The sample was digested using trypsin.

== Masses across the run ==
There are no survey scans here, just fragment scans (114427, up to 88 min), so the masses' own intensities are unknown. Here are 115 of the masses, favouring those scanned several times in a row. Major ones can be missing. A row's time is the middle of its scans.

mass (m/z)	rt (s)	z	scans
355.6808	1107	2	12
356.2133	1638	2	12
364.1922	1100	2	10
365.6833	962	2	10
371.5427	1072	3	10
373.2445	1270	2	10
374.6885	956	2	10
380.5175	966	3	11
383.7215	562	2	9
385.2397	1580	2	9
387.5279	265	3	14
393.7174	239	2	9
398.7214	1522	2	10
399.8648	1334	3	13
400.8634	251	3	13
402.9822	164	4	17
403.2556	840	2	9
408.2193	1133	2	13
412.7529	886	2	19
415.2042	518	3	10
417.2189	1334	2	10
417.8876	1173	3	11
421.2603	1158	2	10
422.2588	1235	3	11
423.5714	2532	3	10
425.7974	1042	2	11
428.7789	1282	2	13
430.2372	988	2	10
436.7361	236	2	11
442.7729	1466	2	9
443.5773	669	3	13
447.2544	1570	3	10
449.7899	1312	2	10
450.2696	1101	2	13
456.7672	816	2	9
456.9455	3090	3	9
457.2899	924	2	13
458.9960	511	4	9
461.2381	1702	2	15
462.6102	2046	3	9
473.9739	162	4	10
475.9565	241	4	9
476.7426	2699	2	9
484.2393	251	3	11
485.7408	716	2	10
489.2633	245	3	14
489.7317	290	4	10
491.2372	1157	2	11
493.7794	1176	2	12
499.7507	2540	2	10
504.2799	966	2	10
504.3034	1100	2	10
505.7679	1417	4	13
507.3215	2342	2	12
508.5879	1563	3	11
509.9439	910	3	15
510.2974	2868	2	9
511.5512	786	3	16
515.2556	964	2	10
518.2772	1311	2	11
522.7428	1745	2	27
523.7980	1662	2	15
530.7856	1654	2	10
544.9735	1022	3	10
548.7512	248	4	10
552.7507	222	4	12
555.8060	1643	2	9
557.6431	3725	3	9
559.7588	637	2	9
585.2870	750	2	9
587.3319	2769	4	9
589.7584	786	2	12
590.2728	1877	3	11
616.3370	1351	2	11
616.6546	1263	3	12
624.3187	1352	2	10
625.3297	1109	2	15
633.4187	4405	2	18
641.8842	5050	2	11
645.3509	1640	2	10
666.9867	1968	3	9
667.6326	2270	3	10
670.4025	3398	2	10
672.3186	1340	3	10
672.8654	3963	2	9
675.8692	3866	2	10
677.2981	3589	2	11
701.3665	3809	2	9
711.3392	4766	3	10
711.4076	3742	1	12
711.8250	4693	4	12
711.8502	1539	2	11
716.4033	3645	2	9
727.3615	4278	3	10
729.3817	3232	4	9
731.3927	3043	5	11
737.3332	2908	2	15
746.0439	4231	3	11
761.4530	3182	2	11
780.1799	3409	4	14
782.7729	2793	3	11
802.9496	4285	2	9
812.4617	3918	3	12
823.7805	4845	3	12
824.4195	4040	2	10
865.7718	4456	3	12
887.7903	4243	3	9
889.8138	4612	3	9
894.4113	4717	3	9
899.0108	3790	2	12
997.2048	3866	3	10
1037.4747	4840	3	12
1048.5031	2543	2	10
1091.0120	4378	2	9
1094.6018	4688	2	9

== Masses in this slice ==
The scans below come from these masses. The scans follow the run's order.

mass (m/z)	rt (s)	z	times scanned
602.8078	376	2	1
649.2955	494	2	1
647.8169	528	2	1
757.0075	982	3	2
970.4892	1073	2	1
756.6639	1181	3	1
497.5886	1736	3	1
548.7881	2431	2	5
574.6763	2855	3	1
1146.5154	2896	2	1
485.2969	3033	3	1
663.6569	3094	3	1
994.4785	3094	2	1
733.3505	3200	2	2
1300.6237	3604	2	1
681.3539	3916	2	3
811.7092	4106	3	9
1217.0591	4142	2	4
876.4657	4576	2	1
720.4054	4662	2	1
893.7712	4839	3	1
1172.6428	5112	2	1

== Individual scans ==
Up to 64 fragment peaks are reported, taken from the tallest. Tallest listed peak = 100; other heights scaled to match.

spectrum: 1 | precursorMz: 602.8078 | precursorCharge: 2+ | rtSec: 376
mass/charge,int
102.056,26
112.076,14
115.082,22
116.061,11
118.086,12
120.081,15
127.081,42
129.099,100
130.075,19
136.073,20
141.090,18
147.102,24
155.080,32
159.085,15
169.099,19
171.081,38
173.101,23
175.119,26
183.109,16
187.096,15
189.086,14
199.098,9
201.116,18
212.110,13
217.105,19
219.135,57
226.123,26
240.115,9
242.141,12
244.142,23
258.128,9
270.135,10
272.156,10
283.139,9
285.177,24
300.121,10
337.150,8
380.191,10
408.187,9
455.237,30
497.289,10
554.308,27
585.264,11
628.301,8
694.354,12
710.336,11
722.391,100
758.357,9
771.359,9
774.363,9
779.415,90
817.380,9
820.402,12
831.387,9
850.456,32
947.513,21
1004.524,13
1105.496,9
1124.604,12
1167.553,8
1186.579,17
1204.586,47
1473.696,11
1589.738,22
Top hit: EAGPAGPAGPAGPR (prob. 99%)
Peak assignments: 722.391 (y8), 779.415 (y9), 850.456 (y10), 554.308 (y6), 175.119 (y1), 102.056 (a1), 947.513 (y11), 1004.524 (y12), 497.289 (y5), 408.187 (b5-H2O), 283.139 (int. GPAG), 337.150 (b4-H2O)

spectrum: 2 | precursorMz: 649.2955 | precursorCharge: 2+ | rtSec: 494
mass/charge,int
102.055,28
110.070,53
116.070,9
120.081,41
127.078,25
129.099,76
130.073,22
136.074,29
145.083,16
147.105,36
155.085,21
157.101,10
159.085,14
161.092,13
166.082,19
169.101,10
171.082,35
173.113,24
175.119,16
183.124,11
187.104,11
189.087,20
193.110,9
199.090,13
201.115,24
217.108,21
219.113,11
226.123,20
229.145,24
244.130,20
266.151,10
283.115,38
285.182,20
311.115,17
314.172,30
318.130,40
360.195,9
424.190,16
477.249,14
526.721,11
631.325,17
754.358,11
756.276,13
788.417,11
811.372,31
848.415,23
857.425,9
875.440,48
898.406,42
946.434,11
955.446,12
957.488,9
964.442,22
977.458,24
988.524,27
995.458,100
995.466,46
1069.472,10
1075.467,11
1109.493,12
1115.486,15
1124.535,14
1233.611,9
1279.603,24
Top hit: TSNPSGNYSGWK (prob. 99%)
Peak assignments: 995.458 (y9), 898.406 (y8), 811.372 (y7), 136.074 (imm. Y), 189.087 (b2), 477.249 (y4), 161.092 (a2), 1109.493 (y10), 754.358 (y6)

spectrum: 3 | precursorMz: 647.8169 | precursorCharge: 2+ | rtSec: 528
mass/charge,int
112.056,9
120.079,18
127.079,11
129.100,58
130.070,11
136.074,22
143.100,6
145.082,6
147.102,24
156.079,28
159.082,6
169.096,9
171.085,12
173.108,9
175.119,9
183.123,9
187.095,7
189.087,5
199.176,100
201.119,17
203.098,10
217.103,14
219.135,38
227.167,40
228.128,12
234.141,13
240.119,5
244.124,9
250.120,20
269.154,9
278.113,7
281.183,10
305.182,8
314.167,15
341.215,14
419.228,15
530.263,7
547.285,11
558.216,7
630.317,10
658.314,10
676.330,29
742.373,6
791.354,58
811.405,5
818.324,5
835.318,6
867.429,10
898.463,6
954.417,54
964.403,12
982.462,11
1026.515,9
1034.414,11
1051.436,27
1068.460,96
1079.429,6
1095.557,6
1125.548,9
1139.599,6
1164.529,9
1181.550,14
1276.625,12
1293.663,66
Top hit: LLNYDEQNASK (prob. 99%)
Peak assignments: 1068.460 (y9), 791.354 (y7), 954.417 (y8), 676.330 (y6), 1051.436 (y9-NH3), 136.074 (imm. Y), 419.228 (y4), 1181.550 (y10), 341.215 (b3), 234.141 (y2), 547.285 (y5), 658.314 (y6-H2O), 1164.529 (y10-NH3), 305.182 (y3), 530.263 (y5-NH3)

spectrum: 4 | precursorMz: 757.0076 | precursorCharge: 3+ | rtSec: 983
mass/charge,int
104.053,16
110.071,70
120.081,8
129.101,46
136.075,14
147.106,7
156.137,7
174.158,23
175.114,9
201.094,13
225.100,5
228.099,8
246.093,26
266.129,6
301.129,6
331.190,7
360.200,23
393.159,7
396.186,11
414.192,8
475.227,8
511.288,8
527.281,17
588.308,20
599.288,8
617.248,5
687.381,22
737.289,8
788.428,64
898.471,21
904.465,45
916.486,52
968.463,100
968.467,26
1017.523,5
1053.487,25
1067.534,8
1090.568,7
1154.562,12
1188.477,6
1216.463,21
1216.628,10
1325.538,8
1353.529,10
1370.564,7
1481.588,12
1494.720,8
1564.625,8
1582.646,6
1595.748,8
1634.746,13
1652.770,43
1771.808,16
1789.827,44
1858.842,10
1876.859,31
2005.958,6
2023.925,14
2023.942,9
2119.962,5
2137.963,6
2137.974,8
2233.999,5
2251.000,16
Top hit: MNFSHGSYEYHQTVLDNAR (prob. 99%)
Peak assignments: 110.071 (imm. H), 788.428 (y7), 916.486 (y8), 1789.827 (y15), 1652.770 (y14), 1876.859 (y16), 246.093 (b2), 360.200 (y3), 687.381 (y6), 898.471 (y8-H2O), 1216.463 (b10), 588.308 (y5), 527.281 (y9++), 104.053 (imm. M), 1771.808 (y15-H2O), 136.075 (imm. Y), 2023.925 (y17), 1634.746 (y14-H2O), 1481.588 (b12), 1353.529 (b11), 1858.842 (y16-H2O), 120.081 (imm. F), 475.227 (y4), 2137.974 (y18), 1325.538 (a11), 1595.748 (y13), 1564.625 (b13-H2O), 393.159 (b3), 301.129 (int. YH), 1188.477 (a10), 1582.646 (b13), 617.248 (b5), 225.100 (int. SH), 2119.962 (y18-H2O)

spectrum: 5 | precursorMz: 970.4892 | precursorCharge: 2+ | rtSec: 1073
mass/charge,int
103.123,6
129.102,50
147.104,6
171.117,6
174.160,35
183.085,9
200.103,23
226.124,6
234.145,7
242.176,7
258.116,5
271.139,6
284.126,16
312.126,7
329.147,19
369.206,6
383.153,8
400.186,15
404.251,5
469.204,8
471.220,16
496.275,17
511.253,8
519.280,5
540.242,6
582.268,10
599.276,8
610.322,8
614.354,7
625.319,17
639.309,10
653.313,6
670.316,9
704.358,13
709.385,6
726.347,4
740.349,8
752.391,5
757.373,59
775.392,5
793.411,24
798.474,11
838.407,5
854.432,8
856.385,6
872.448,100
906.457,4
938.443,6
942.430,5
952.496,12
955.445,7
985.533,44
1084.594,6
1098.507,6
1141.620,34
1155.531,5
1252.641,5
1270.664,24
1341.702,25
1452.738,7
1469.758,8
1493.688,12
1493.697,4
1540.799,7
Top hit: AQEAAQAEGVLPAGQDAVSK (prob. 99%)
Peak assignments: 872.448 (y9), 129.102 (y1-H2O), 985.533 (y10), 1141.620 (y12), 1341.702 (y14), 1270.664 (y13), 200.103 (b2), 329.147 (b3), 471.220 (b5), 400.186 (b4), 704.358 (y7), 670.316 (b7), 854.432 (y9-H2O), 599.276 (b6), 1469.758 (y15), 383.153 (b4-NH3), 469.204 (int. PAGQD), 234.145 (y2), 1452.738 (y15-NH3), 1540.799 (y16), 955.445 (b10), 856.385 (b9), 271.139 (int. AAQ), 1084.594 (y11), 540.242 (int. PAGQDA), 519.280 (y5), 404.251 (y4), 775.392 (y8)

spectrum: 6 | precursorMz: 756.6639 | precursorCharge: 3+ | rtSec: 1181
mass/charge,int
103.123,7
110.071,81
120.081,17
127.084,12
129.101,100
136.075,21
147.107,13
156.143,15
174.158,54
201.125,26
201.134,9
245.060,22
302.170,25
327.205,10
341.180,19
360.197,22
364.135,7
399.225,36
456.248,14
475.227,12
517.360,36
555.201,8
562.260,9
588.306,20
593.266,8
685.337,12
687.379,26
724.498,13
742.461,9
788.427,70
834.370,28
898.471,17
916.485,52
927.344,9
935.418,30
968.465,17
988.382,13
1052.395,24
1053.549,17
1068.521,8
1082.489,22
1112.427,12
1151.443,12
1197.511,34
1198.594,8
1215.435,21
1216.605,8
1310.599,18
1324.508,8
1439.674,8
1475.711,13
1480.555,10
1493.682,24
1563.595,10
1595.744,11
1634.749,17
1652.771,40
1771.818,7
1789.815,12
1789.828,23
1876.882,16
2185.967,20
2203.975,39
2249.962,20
Compared with scan 4, this peptide measures about 1.03 Da lighter. Recurring here: that scan's y5, y6, y7, y8, y13, y14, y15 and y16. Shifted by that mass: that scan's b2 to 245.060, b10 to 1215.435, b12 to 1480.555.
Top hit: M[Oxidation]N[Ammonia-loss]FSHGSYEYHQTVLDNAR (prob. 75%)
Peak assignments: 110.071 (imm. H), 788.427 (y7), 916.485 (y8), 1652.771 (y14), 687.379 (y6), 201.125 (int. TV), 1052.395 (b9), 1789.828 (y15), 360.197 (y3), 245.060 (b2), 1215.435 (b10), 136.075 (imm. Y), 588.306 (y5), 1634.749 (y14-H2O), 120.081 (imm. F), 1053.549 (y9), 898.471 (y8-H2O), 1876.882 (y16), 988.382 (b9-CH4SO), 1151.443 (b10-CH4SO), 475.227 (y4), 1595.744 (y13), 1480.555 (b12), 1563.595 (b13-H2O), 1198.594 (y10-H2O), 1216.605 (y10), 1771.818 (y15-H2O), 364.135 (a3)

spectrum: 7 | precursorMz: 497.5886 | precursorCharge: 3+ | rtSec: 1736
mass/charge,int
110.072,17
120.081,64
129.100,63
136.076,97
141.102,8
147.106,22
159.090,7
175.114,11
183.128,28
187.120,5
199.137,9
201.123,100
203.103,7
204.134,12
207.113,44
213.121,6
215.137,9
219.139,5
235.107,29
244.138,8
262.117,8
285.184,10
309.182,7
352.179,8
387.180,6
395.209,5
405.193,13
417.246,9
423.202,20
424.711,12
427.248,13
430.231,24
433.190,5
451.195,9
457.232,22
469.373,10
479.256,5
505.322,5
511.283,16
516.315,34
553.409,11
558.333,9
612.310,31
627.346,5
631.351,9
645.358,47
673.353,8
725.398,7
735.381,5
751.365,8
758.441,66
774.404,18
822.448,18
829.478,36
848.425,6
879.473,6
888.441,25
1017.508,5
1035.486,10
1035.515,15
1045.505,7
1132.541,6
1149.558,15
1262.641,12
Top hit: DLLNFNTDKPEGK (prob. 99%)
Peak assignments: 201.123 (a2), 120.081 (imm. F), 888.441 (y8), 430.231 (y4), 774.404 (y7), 1149.558 (y10), 1035.515 (y9), 204.134 (y2), 1262.641 (y11), 673.353 (y6), 1132.541 (y10-NH3), 1017.508 (y9-H2O)

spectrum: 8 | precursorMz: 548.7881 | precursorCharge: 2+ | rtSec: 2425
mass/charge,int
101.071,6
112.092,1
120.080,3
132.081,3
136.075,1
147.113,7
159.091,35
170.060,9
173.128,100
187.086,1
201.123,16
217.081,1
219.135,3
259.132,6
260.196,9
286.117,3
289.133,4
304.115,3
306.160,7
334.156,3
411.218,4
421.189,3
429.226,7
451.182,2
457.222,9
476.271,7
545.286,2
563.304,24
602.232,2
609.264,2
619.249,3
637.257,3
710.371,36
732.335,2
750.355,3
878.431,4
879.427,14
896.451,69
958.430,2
Top hit: TVWFSSELK (prob. 98%)
Peak assignments: 173.128 (a2), 896.451 (y7), 710.371 (y6), 159.091 (imm. W), 563.304 (y5), 201.123 (b2), 879.427 (y7-NH3), 260.196 (y2), 476.271 (y4), 306.160 (int. WF-CO), 147.113 (y1), 334.156 (int. WF), 304.115 (int. SSE), 120.080 (imm. F), 421.189 (int. WFS), 451.182 (int. FSSE), 217.081 (int. SE)

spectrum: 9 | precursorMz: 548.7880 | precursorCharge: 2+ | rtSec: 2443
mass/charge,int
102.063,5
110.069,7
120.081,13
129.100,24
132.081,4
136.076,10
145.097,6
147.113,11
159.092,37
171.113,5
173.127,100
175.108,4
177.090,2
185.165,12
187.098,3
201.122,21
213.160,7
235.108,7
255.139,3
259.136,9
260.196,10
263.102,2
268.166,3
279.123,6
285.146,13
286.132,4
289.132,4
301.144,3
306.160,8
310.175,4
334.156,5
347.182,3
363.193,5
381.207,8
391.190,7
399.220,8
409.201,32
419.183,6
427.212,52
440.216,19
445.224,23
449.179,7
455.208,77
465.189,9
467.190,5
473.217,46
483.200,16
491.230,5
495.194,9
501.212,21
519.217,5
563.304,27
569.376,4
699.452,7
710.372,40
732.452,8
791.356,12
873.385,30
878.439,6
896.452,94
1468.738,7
Same precursor as scan 8 and at about the same time. The peaks in common include that scan's b2, y1, y2, y5, y6 and y7.
Top hit: TVWFSSELK (prob. 80%)
Peak assignments: 173.127 (a2), 896.452 (y7), 710.372 (y6), 159.092 (imm. W), 563.304 (y5), 201.122 (b2), 440.216 (y7-NH3++), 120.081 (imm. F), 147.113 (y1), 260.196 (y2), 306.160 (int. WF-CO), 235.108 (int. FS), 878.439 (y7-H2O), 334.156 (int. WF)

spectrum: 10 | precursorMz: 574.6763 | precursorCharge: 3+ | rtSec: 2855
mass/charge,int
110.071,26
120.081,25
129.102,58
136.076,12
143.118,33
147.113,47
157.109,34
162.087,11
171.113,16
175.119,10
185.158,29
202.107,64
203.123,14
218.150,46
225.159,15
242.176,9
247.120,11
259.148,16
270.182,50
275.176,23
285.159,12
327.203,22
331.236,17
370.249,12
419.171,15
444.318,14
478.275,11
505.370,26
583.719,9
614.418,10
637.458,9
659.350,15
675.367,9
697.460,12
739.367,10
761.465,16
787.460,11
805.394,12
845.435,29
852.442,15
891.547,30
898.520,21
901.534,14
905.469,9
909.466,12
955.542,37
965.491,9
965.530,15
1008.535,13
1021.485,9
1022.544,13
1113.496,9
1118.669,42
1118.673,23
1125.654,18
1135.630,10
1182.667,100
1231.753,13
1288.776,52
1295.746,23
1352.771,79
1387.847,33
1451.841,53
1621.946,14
Top hit: VGIVGIGGIGHM[Oxidation]GILLAK selected as M+1 (prob. 99%)
Peak assignments: 1182.667 (y12), 1352.771 (y14), 129.102 (a2), 1451.841 (y15), 1288.776 (y14-CH4SO), 270.182 (b3), 147.113 (y1), 218.150 (y2), 1118.669 (y12-CH4SO), 955.542 (y9), 143.118 (int. GI-CO), 1387.847 (y15-CH4SO), 891.547 (y9-CH4SO), 110.071 (imm. H), 1295.746 (y13), 327.203 (int. GIVG), 898.520 (y8), 1125.654 (y11), 331.236 (y3), 761.465 (y7), 171.113 (int. GI), 1621.946 (y17), 444.318 (y4), 1231.753 (y13-CH4SO), 697.460 (y7-CH4SO), 285.159 (int. GIGG), 478.275 (y9++), 614.418 (y6)

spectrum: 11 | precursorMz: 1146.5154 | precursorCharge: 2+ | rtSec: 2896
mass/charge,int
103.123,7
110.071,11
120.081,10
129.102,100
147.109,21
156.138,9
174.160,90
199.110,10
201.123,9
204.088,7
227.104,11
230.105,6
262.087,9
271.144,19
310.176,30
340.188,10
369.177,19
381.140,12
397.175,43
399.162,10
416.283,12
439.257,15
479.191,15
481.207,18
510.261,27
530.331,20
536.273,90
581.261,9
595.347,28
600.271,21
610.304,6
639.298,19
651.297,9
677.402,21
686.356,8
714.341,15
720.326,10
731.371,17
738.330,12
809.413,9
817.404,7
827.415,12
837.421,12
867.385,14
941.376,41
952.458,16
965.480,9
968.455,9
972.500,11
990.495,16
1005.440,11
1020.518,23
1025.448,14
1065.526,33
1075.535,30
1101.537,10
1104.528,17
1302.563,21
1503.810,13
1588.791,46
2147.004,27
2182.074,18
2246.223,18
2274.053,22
Top hit: EN[Ammonia-loss]GILELTHNYGTESDPEYK (prob. 70%)
Peak assignments: 129.102 (y1-H2O), 536.273 (y4), 397.175 (b4), 310.176 (y2), 510.261 (b5), 1302.563 (y11), 639.298 (b6), 369.177 (a4), 1104.528 (b10), 990.495 (b9), 1025.448 (y9), 867.385 (y7), 738.330 (y6), 110.071 (imm. H), 720.326 (y6-H2O), 651.297 (y5)

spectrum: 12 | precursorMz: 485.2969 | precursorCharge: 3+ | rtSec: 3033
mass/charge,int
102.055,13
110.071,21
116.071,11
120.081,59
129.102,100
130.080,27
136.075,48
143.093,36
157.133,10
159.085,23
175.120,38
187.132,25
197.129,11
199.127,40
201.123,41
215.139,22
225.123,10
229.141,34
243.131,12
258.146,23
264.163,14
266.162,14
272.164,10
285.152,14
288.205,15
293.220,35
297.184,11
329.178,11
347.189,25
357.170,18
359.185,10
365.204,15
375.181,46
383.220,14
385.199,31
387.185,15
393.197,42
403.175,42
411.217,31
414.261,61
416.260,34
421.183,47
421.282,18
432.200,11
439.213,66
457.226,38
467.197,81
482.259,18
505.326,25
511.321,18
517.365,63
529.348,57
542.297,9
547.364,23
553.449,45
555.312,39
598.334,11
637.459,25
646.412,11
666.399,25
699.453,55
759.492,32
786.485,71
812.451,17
Top hit: TKDPLLSGLIQLR (prob. 99%)
Peak assignments: 786.485 (y7), 529.348 (y4), 699.453 (y6), 555.312 (b5), 175.120 (y1), 416.260 (y3), 812.451 (b8), 288.205 (y2)

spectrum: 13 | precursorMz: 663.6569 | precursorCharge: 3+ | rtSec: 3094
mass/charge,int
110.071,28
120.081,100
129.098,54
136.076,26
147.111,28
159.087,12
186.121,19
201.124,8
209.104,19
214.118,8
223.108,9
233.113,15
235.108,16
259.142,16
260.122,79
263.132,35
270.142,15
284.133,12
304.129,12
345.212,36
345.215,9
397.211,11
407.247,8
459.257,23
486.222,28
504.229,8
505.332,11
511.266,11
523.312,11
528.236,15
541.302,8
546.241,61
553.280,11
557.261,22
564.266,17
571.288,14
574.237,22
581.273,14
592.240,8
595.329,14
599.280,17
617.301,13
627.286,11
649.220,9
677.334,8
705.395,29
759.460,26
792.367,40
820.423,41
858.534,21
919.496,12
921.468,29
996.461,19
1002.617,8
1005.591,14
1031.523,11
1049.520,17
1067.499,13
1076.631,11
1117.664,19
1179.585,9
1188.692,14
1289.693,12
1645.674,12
Top hit: KQWSFDFGATDFVNPTK selected as M+1 (prob. 99%)
Peak assignments: 120.081 (b2-H2O++), 820.423 (y7), 792.367 (b6), 345.212 (y3), 921.468 (y8), 705.395 (y6), 147.111 (y1), 459.257 (y4), 996.461 (b8), 1049.520 (y10), 1067.499 (b9), 1031.523 (y10-H2O), 1179.585 (y11-NH3), 541.302 (y5-NH3), 677.334 (b5)

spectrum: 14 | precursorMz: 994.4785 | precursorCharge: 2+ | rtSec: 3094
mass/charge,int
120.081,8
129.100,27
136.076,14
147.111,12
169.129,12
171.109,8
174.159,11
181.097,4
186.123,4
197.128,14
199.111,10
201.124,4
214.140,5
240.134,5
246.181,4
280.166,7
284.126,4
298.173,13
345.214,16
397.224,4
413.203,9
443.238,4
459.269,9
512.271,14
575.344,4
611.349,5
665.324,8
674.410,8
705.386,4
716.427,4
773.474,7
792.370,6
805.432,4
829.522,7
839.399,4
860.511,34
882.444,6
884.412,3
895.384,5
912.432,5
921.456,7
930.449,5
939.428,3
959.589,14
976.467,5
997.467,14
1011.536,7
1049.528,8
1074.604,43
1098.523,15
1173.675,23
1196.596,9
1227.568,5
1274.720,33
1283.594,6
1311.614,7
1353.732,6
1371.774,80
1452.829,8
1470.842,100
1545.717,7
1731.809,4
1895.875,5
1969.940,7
Top hit: KQWSFDFGATDFVNPTK (prob. 99%)
Peak assignments: 345.214 (y3), 512.271 (b4-H2O), 147.111 (y1), 1196.596 (y11), 1049.528 (y10), 120.081 (imm. F), 1311.614 (y12), 1545.717 (y14), 921.456 (y8), 792.370 (b6), 1283.594 (b11), 240.134 (b2-NH3), 912.432 (b16-H2O++), 930.449 (y16++), 705.386 (y6), 1731.809 (y15), 443.238 (b3), 939.428 (b7)

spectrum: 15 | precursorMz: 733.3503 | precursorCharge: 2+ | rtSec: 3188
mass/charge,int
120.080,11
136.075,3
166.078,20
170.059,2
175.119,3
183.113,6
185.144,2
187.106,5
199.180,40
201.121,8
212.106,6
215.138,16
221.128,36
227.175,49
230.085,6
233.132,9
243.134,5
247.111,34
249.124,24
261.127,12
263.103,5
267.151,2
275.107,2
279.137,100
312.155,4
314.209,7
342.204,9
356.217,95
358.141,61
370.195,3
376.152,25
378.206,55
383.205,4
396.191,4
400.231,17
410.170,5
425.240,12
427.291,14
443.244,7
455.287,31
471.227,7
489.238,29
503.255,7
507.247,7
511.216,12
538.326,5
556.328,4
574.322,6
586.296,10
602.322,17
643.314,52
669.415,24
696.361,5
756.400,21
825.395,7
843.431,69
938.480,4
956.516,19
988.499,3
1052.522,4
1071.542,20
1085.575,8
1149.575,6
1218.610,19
Top hit: WEPNLELFM[Oxidation]NR selected as M+1 (prob. 80%)
Peak assignments: 120.080 (imm. F), 1085.575 (y9-CH4SO), 825.395 (y6), 1149.575 (y9), 938.480 (y7), 1052.522 (y8), 175.119 (y1)

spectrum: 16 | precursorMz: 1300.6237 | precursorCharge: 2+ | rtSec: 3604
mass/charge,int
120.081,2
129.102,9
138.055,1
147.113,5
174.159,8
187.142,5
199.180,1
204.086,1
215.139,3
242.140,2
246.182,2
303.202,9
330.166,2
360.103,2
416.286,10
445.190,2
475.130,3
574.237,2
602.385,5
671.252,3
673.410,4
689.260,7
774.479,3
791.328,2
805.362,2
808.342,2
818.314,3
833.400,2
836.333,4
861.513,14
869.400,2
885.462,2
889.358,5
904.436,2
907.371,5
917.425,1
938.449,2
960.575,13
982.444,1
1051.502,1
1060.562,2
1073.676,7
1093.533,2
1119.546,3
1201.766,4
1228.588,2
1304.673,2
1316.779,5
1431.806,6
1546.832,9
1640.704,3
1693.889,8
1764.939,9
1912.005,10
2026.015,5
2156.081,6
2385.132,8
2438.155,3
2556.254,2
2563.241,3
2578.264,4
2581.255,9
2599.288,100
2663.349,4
Top hit: TLDDEDFAFDDDKIVSTASVLGVK (prob. 90%)
Peak assignments: 861.513 (y9), 960.575 (y10), 1912.005 (y18), 416.286 (y4), 129.102 (y1-H2O), 1764.939 (y17), 303.202 (y3), 1546.832 (y15), 1693.889 (y16), 689.260 (b6), 2156.081 (y20), 1431.806 (y14), 1316.779 (y13), 187.142 (a2), 602.385 (y6), 907.371 (b8), 147.113 (y1), 889.358 (b8-H2O), 1201.766 (y12), 836.333 (b7), 475.130 (int. DDED), 774.479 (y8), 1640.704 (b14), 818.314 (b7-H2O), 671.252 (b6-H2O), 215.139 (b2), 120.081 (imm. F), 360.103 (int. DDE), 330.166 (b3), 445.190 (b4), 246.182 (y2), 574.237 (b5)

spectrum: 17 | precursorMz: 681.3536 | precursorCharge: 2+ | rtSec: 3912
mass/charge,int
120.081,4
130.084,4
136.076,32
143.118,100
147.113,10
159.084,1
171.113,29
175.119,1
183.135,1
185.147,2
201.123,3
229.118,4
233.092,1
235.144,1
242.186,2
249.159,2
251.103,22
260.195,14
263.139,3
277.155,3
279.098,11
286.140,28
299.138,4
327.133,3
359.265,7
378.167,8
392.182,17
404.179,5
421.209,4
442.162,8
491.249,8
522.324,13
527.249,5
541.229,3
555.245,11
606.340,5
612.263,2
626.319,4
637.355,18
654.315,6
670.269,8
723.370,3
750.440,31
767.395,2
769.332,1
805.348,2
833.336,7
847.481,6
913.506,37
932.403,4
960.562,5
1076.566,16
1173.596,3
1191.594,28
Top hit: GIDYYLDYVLK (prob. 99%)
Peak assignments: 143.118 (a2), 913.506 (y7), 136.076 (imm. Y), 750.440 (y6), 171.113 (b2), 1191.594 (y9), 286.140 (b3), 251.103 (int. DY-CO), 637.355 (y5), 392.182 (int. IDY), 1076.566 (y8), 260.195 (y2), 522.324 (y4), 555.245 (int. IDYY), 279.098 (int. DY), 147.113 (y1), 491.249 (int. LDYV), 442.162 (int. DYY), 378.167 (int. DYV), 359.265 (y3), 299.138 (int. YY-CO), 229.118 (int. ID), 130.084 (y1-NH3), 327.133 (int. YY), 201.123 (int. ID-CO), 263.139 (int. YV), 277.155 (int. YL), 242.186 (y2-H2O), 249.159 (int. YL-CO), 612.263 (b5), 235.144 (int. YV-CO)

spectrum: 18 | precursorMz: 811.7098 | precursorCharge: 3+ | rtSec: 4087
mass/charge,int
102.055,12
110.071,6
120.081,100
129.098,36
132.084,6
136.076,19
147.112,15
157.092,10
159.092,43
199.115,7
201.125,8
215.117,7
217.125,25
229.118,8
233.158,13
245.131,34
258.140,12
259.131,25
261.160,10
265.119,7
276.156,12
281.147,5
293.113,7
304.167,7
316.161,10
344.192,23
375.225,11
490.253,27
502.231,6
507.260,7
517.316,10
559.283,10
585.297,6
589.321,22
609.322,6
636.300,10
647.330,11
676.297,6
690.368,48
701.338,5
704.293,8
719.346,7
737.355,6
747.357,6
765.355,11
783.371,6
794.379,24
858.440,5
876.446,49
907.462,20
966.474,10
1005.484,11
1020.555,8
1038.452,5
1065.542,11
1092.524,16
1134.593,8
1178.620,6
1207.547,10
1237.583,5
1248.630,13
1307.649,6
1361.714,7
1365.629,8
Top hit: GVFPFVYEEGTDSEWTVDVEK (prob. 99%)
Peak assignments: 120.081 (imm. F), 876.446 (y7), 690.368 (y6), 159.092 (imm. W), 245.131 (int. FP), 490.253 (y4), 259.131 (y2-NH3), 589.321 (y5), 136.076 (imm. Y), 1092.524 (y9), 147.112 (y1), 102.055 (imm. E), 276.156 (y2), 375.225 (y3), 1005.484 (y8), 1207.547 (y10), 636.300 (int. PFVYE), 201.125 (int. TV), 1365.629 (y12), 229.118 (int. VE), 293.113 (int. YE), 507.260 (int. PFVY), 265.119 (int. YE-CO), 304.167 (b3), 502.231 (int. WTVD), 858.440 (y7-H2O)

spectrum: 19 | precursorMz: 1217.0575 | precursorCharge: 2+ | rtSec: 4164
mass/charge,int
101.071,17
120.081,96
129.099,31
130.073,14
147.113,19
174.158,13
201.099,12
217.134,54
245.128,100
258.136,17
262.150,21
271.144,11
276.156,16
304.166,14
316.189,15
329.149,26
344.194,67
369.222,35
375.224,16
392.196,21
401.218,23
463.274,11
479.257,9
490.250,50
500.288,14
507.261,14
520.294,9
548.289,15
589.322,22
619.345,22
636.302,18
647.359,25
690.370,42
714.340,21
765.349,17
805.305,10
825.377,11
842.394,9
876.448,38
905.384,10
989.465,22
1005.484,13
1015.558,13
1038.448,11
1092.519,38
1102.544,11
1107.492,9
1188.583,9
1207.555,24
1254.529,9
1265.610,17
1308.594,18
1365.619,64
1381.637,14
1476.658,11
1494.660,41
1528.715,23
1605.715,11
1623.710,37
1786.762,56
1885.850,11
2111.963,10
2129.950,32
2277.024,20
The same neutral mass as scan 18, at another charge. The peaks in common include that scan's y4, y5, y6, y7, y8, y9, y10 and y12.
Top hit: GVFPFVYEEGTDSEWTVDVEK (prob. 99%)
Peak assignments: 245.128 (int. FP), 120.081 (imm. F), 1365.619 (y12), 1786.762 (y15), 217.134 (int. FP-CO), 490.250 (y4), 690.370 (y6), 1494.660 (y13), 1092.519 (y9), 876.448 (y7), 1623.710 (y14), 2129.950 (y18), 647.359 (b6), 1207.555 (y10), 401.218 (b4), 589.322 (y5), 392.196 (int. FPF), 2277.024 (y19), 147.113 (y1), 636.302 (int. PFVYE), 1308.594 (y11), 765.349 (int. PFVYEE), 276.156 (y2), 375.224 (y3), 548.289 (b5), 304.166 (b3), 507.261 (int. PFVY), 1005.484 (y8), 1605.715 (y14-H2O), 1476.658 (y13-H2O), 1885.850 (y16), 2111.963 (y18-H2O), 520.294 (a5)

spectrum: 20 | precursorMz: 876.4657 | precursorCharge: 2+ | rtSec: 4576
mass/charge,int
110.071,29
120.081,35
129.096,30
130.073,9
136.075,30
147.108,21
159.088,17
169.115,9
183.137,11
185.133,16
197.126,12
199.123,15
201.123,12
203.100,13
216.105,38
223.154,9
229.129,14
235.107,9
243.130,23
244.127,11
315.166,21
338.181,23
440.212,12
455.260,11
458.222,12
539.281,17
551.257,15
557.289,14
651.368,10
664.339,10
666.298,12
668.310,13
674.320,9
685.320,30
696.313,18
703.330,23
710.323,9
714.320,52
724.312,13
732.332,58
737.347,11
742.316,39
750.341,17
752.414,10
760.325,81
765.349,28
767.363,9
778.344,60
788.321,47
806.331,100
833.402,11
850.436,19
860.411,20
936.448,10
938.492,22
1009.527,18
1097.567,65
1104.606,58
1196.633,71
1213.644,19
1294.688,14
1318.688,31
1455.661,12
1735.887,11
Top hit: no confident match

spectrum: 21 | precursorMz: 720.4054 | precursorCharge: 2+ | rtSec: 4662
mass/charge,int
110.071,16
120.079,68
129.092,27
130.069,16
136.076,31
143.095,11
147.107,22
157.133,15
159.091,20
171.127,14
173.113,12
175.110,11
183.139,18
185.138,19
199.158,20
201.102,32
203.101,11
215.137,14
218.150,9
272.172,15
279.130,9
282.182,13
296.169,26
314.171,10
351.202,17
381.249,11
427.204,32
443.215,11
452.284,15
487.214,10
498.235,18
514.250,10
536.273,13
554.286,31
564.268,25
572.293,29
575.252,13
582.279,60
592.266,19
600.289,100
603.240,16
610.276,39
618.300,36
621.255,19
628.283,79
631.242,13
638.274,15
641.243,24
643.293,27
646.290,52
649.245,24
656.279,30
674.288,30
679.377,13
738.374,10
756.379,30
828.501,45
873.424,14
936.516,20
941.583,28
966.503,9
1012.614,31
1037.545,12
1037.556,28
Top hit: EAIEAEIPLAVAIT (prob. 80%)
Peak assignments: 756.379 (b7), 1037.556 (b10), 643.293 (b6), 215.137 (y2-H2O), 443.215 (b4), 738.374 (b7-H2O), 514.250 (b5), 314.171 (b3)

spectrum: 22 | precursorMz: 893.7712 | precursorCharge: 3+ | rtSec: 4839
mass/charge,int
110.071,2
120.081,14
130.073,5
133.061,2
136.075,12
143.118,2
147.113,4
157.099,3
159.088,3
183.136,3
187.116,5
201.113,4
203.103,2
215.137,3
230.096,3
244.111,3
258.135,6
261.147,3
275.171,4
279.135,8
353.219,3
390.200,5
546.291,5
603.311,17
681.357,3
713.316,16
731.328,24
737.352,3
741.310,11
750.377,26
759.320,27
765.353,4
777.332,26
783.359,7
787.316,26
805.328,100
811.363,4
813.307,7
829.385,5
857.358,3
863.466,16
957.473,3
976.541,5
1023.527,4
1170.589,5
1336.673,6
Top hit: VAYSLFFEN[Deamidated]GNVDSGTLLFGGVDQK selected as M+1 (prob. 75%); or VAYSLFFENGN[Deamidated]VDSGTLLFGGVDQK selected as M+1 (prob. 15%)
Peak assignments for the first candidate: 750.377 (y7), 603.311 (y6), 863.466 (y8), 120.081 (imm. F), 136.075 (imm. Y), 1336.673 (y13), 976.541 (y9), 390.200 (y3), 546.291 (y5), 147.113 (y1), 275.171 (y2), 957.473 (b8), 681.357 (b6), 143.118 (a2)

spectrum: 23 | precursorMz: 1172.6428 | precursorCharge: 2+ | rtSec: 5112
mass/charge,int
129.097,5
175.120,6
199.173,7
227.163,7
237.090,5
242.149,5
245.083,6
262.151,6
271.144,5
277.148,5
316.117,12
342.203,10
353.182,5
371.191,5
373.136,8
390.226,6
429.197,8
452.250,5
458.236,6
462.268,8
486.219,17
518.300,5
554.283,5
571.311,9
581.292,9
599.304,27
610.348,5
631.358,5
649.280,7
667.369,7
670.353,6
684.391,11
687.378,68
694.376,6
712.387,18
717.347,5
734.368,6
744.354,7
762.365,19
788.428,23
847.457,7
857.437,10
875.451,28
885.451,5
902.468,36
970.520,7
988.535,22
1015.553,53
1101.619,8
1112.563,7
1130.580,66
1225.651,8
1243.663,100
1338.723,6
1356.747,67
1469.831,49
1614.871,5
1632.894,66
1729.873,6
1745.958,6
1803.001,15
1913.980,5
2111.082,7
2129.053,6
Top hit: LLDEAGIYLILDLNTPGASISR (prob. 99%)
Peak assignments: 1243.663 (y12), 687.378 (y7), 1356.747 (y13), 1632.894 (y15), 1130.580 (y11), 1015.553 (y10), 1469.831 (y14), 902.468 (y9), 875.451 (b8), 599.304 (b6), 788.428 (y8), 988.535 (b9), 712.387 (b7), 1803.001 (y17), 684.391 (a7), 342.203 (b3), 857.437 (b8-H2O), 581.292 (b6-H2O), 571.311 (a6), 429.197 (int. LDEA), 373.136 (int. DEAG), 462.268 (y4), 1225.651 (y12-H2O), 1101.619 (b10), 847.457 (a8), 1112.563 (y11-H2O), 970.520 (b9-H2O), 670.353 (y7-NH3), 262.151 (y2), 175.120 (y1), 694.376 (b7-H2O), 1614.871 (y15-H2O), 242.149 (int. AGI), 371.191 (int. EAGI)

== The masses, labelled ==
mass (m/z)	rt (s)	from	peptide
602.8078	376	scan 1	EAGPAGPAGPAGPR
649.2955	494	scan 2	TSNPSGNYSGWK
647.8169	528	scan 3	LLNYDEQNASK
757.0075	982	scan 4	MNFSHGSYEYHQTVLDNAR
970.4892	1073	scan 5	AQEAAQAEGVLPAGQDAVSK
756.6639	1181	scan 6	M[Oxidation]N[Ammonia-loss]FSHGSYEYHQTVLDNAR (uncertain)
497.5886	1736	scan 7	DLLNFNTDKPEGK
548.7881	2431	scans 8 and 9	TVWFSSELK
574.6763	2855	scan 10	VGIVGIGGIGHM[Oxidation]GILLAK selected as M+1
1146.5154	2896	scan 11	EN[Ammonia-loss]GILELTHNYGTESDPEYK (uncertain)
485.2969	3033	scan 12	TKDPLLSGLIQLR
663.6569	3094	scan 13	KQWSFDFGATDFVNPTK selected as M+1
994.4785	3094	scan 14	KQWSFDFGATDFVNPTK
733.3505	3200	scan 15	WEPNLELFM[Oxidation]NR selected as M+1 (uncertain)
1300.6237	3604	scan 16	TLDDEDFAFDDDKIVSTASVLGVK
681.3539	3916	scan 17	GIDYYLDYVLK
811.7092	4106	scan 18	GVFPFVYEEGTDSEWTVDVEK
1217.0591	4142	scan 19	GVFPFVYEEGTDSEWTVDVEK
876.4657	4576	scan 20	unknown
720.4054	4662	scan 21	EAIEAEIPLAVAIT (uncertain)
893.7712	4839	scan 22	VAYSLFFEN[Deamidated]GNVDSGTLLFGGVDQK selected as M+1 (uncertain)
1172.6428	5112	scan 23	LLDEAGIYLILDLNTPGASISR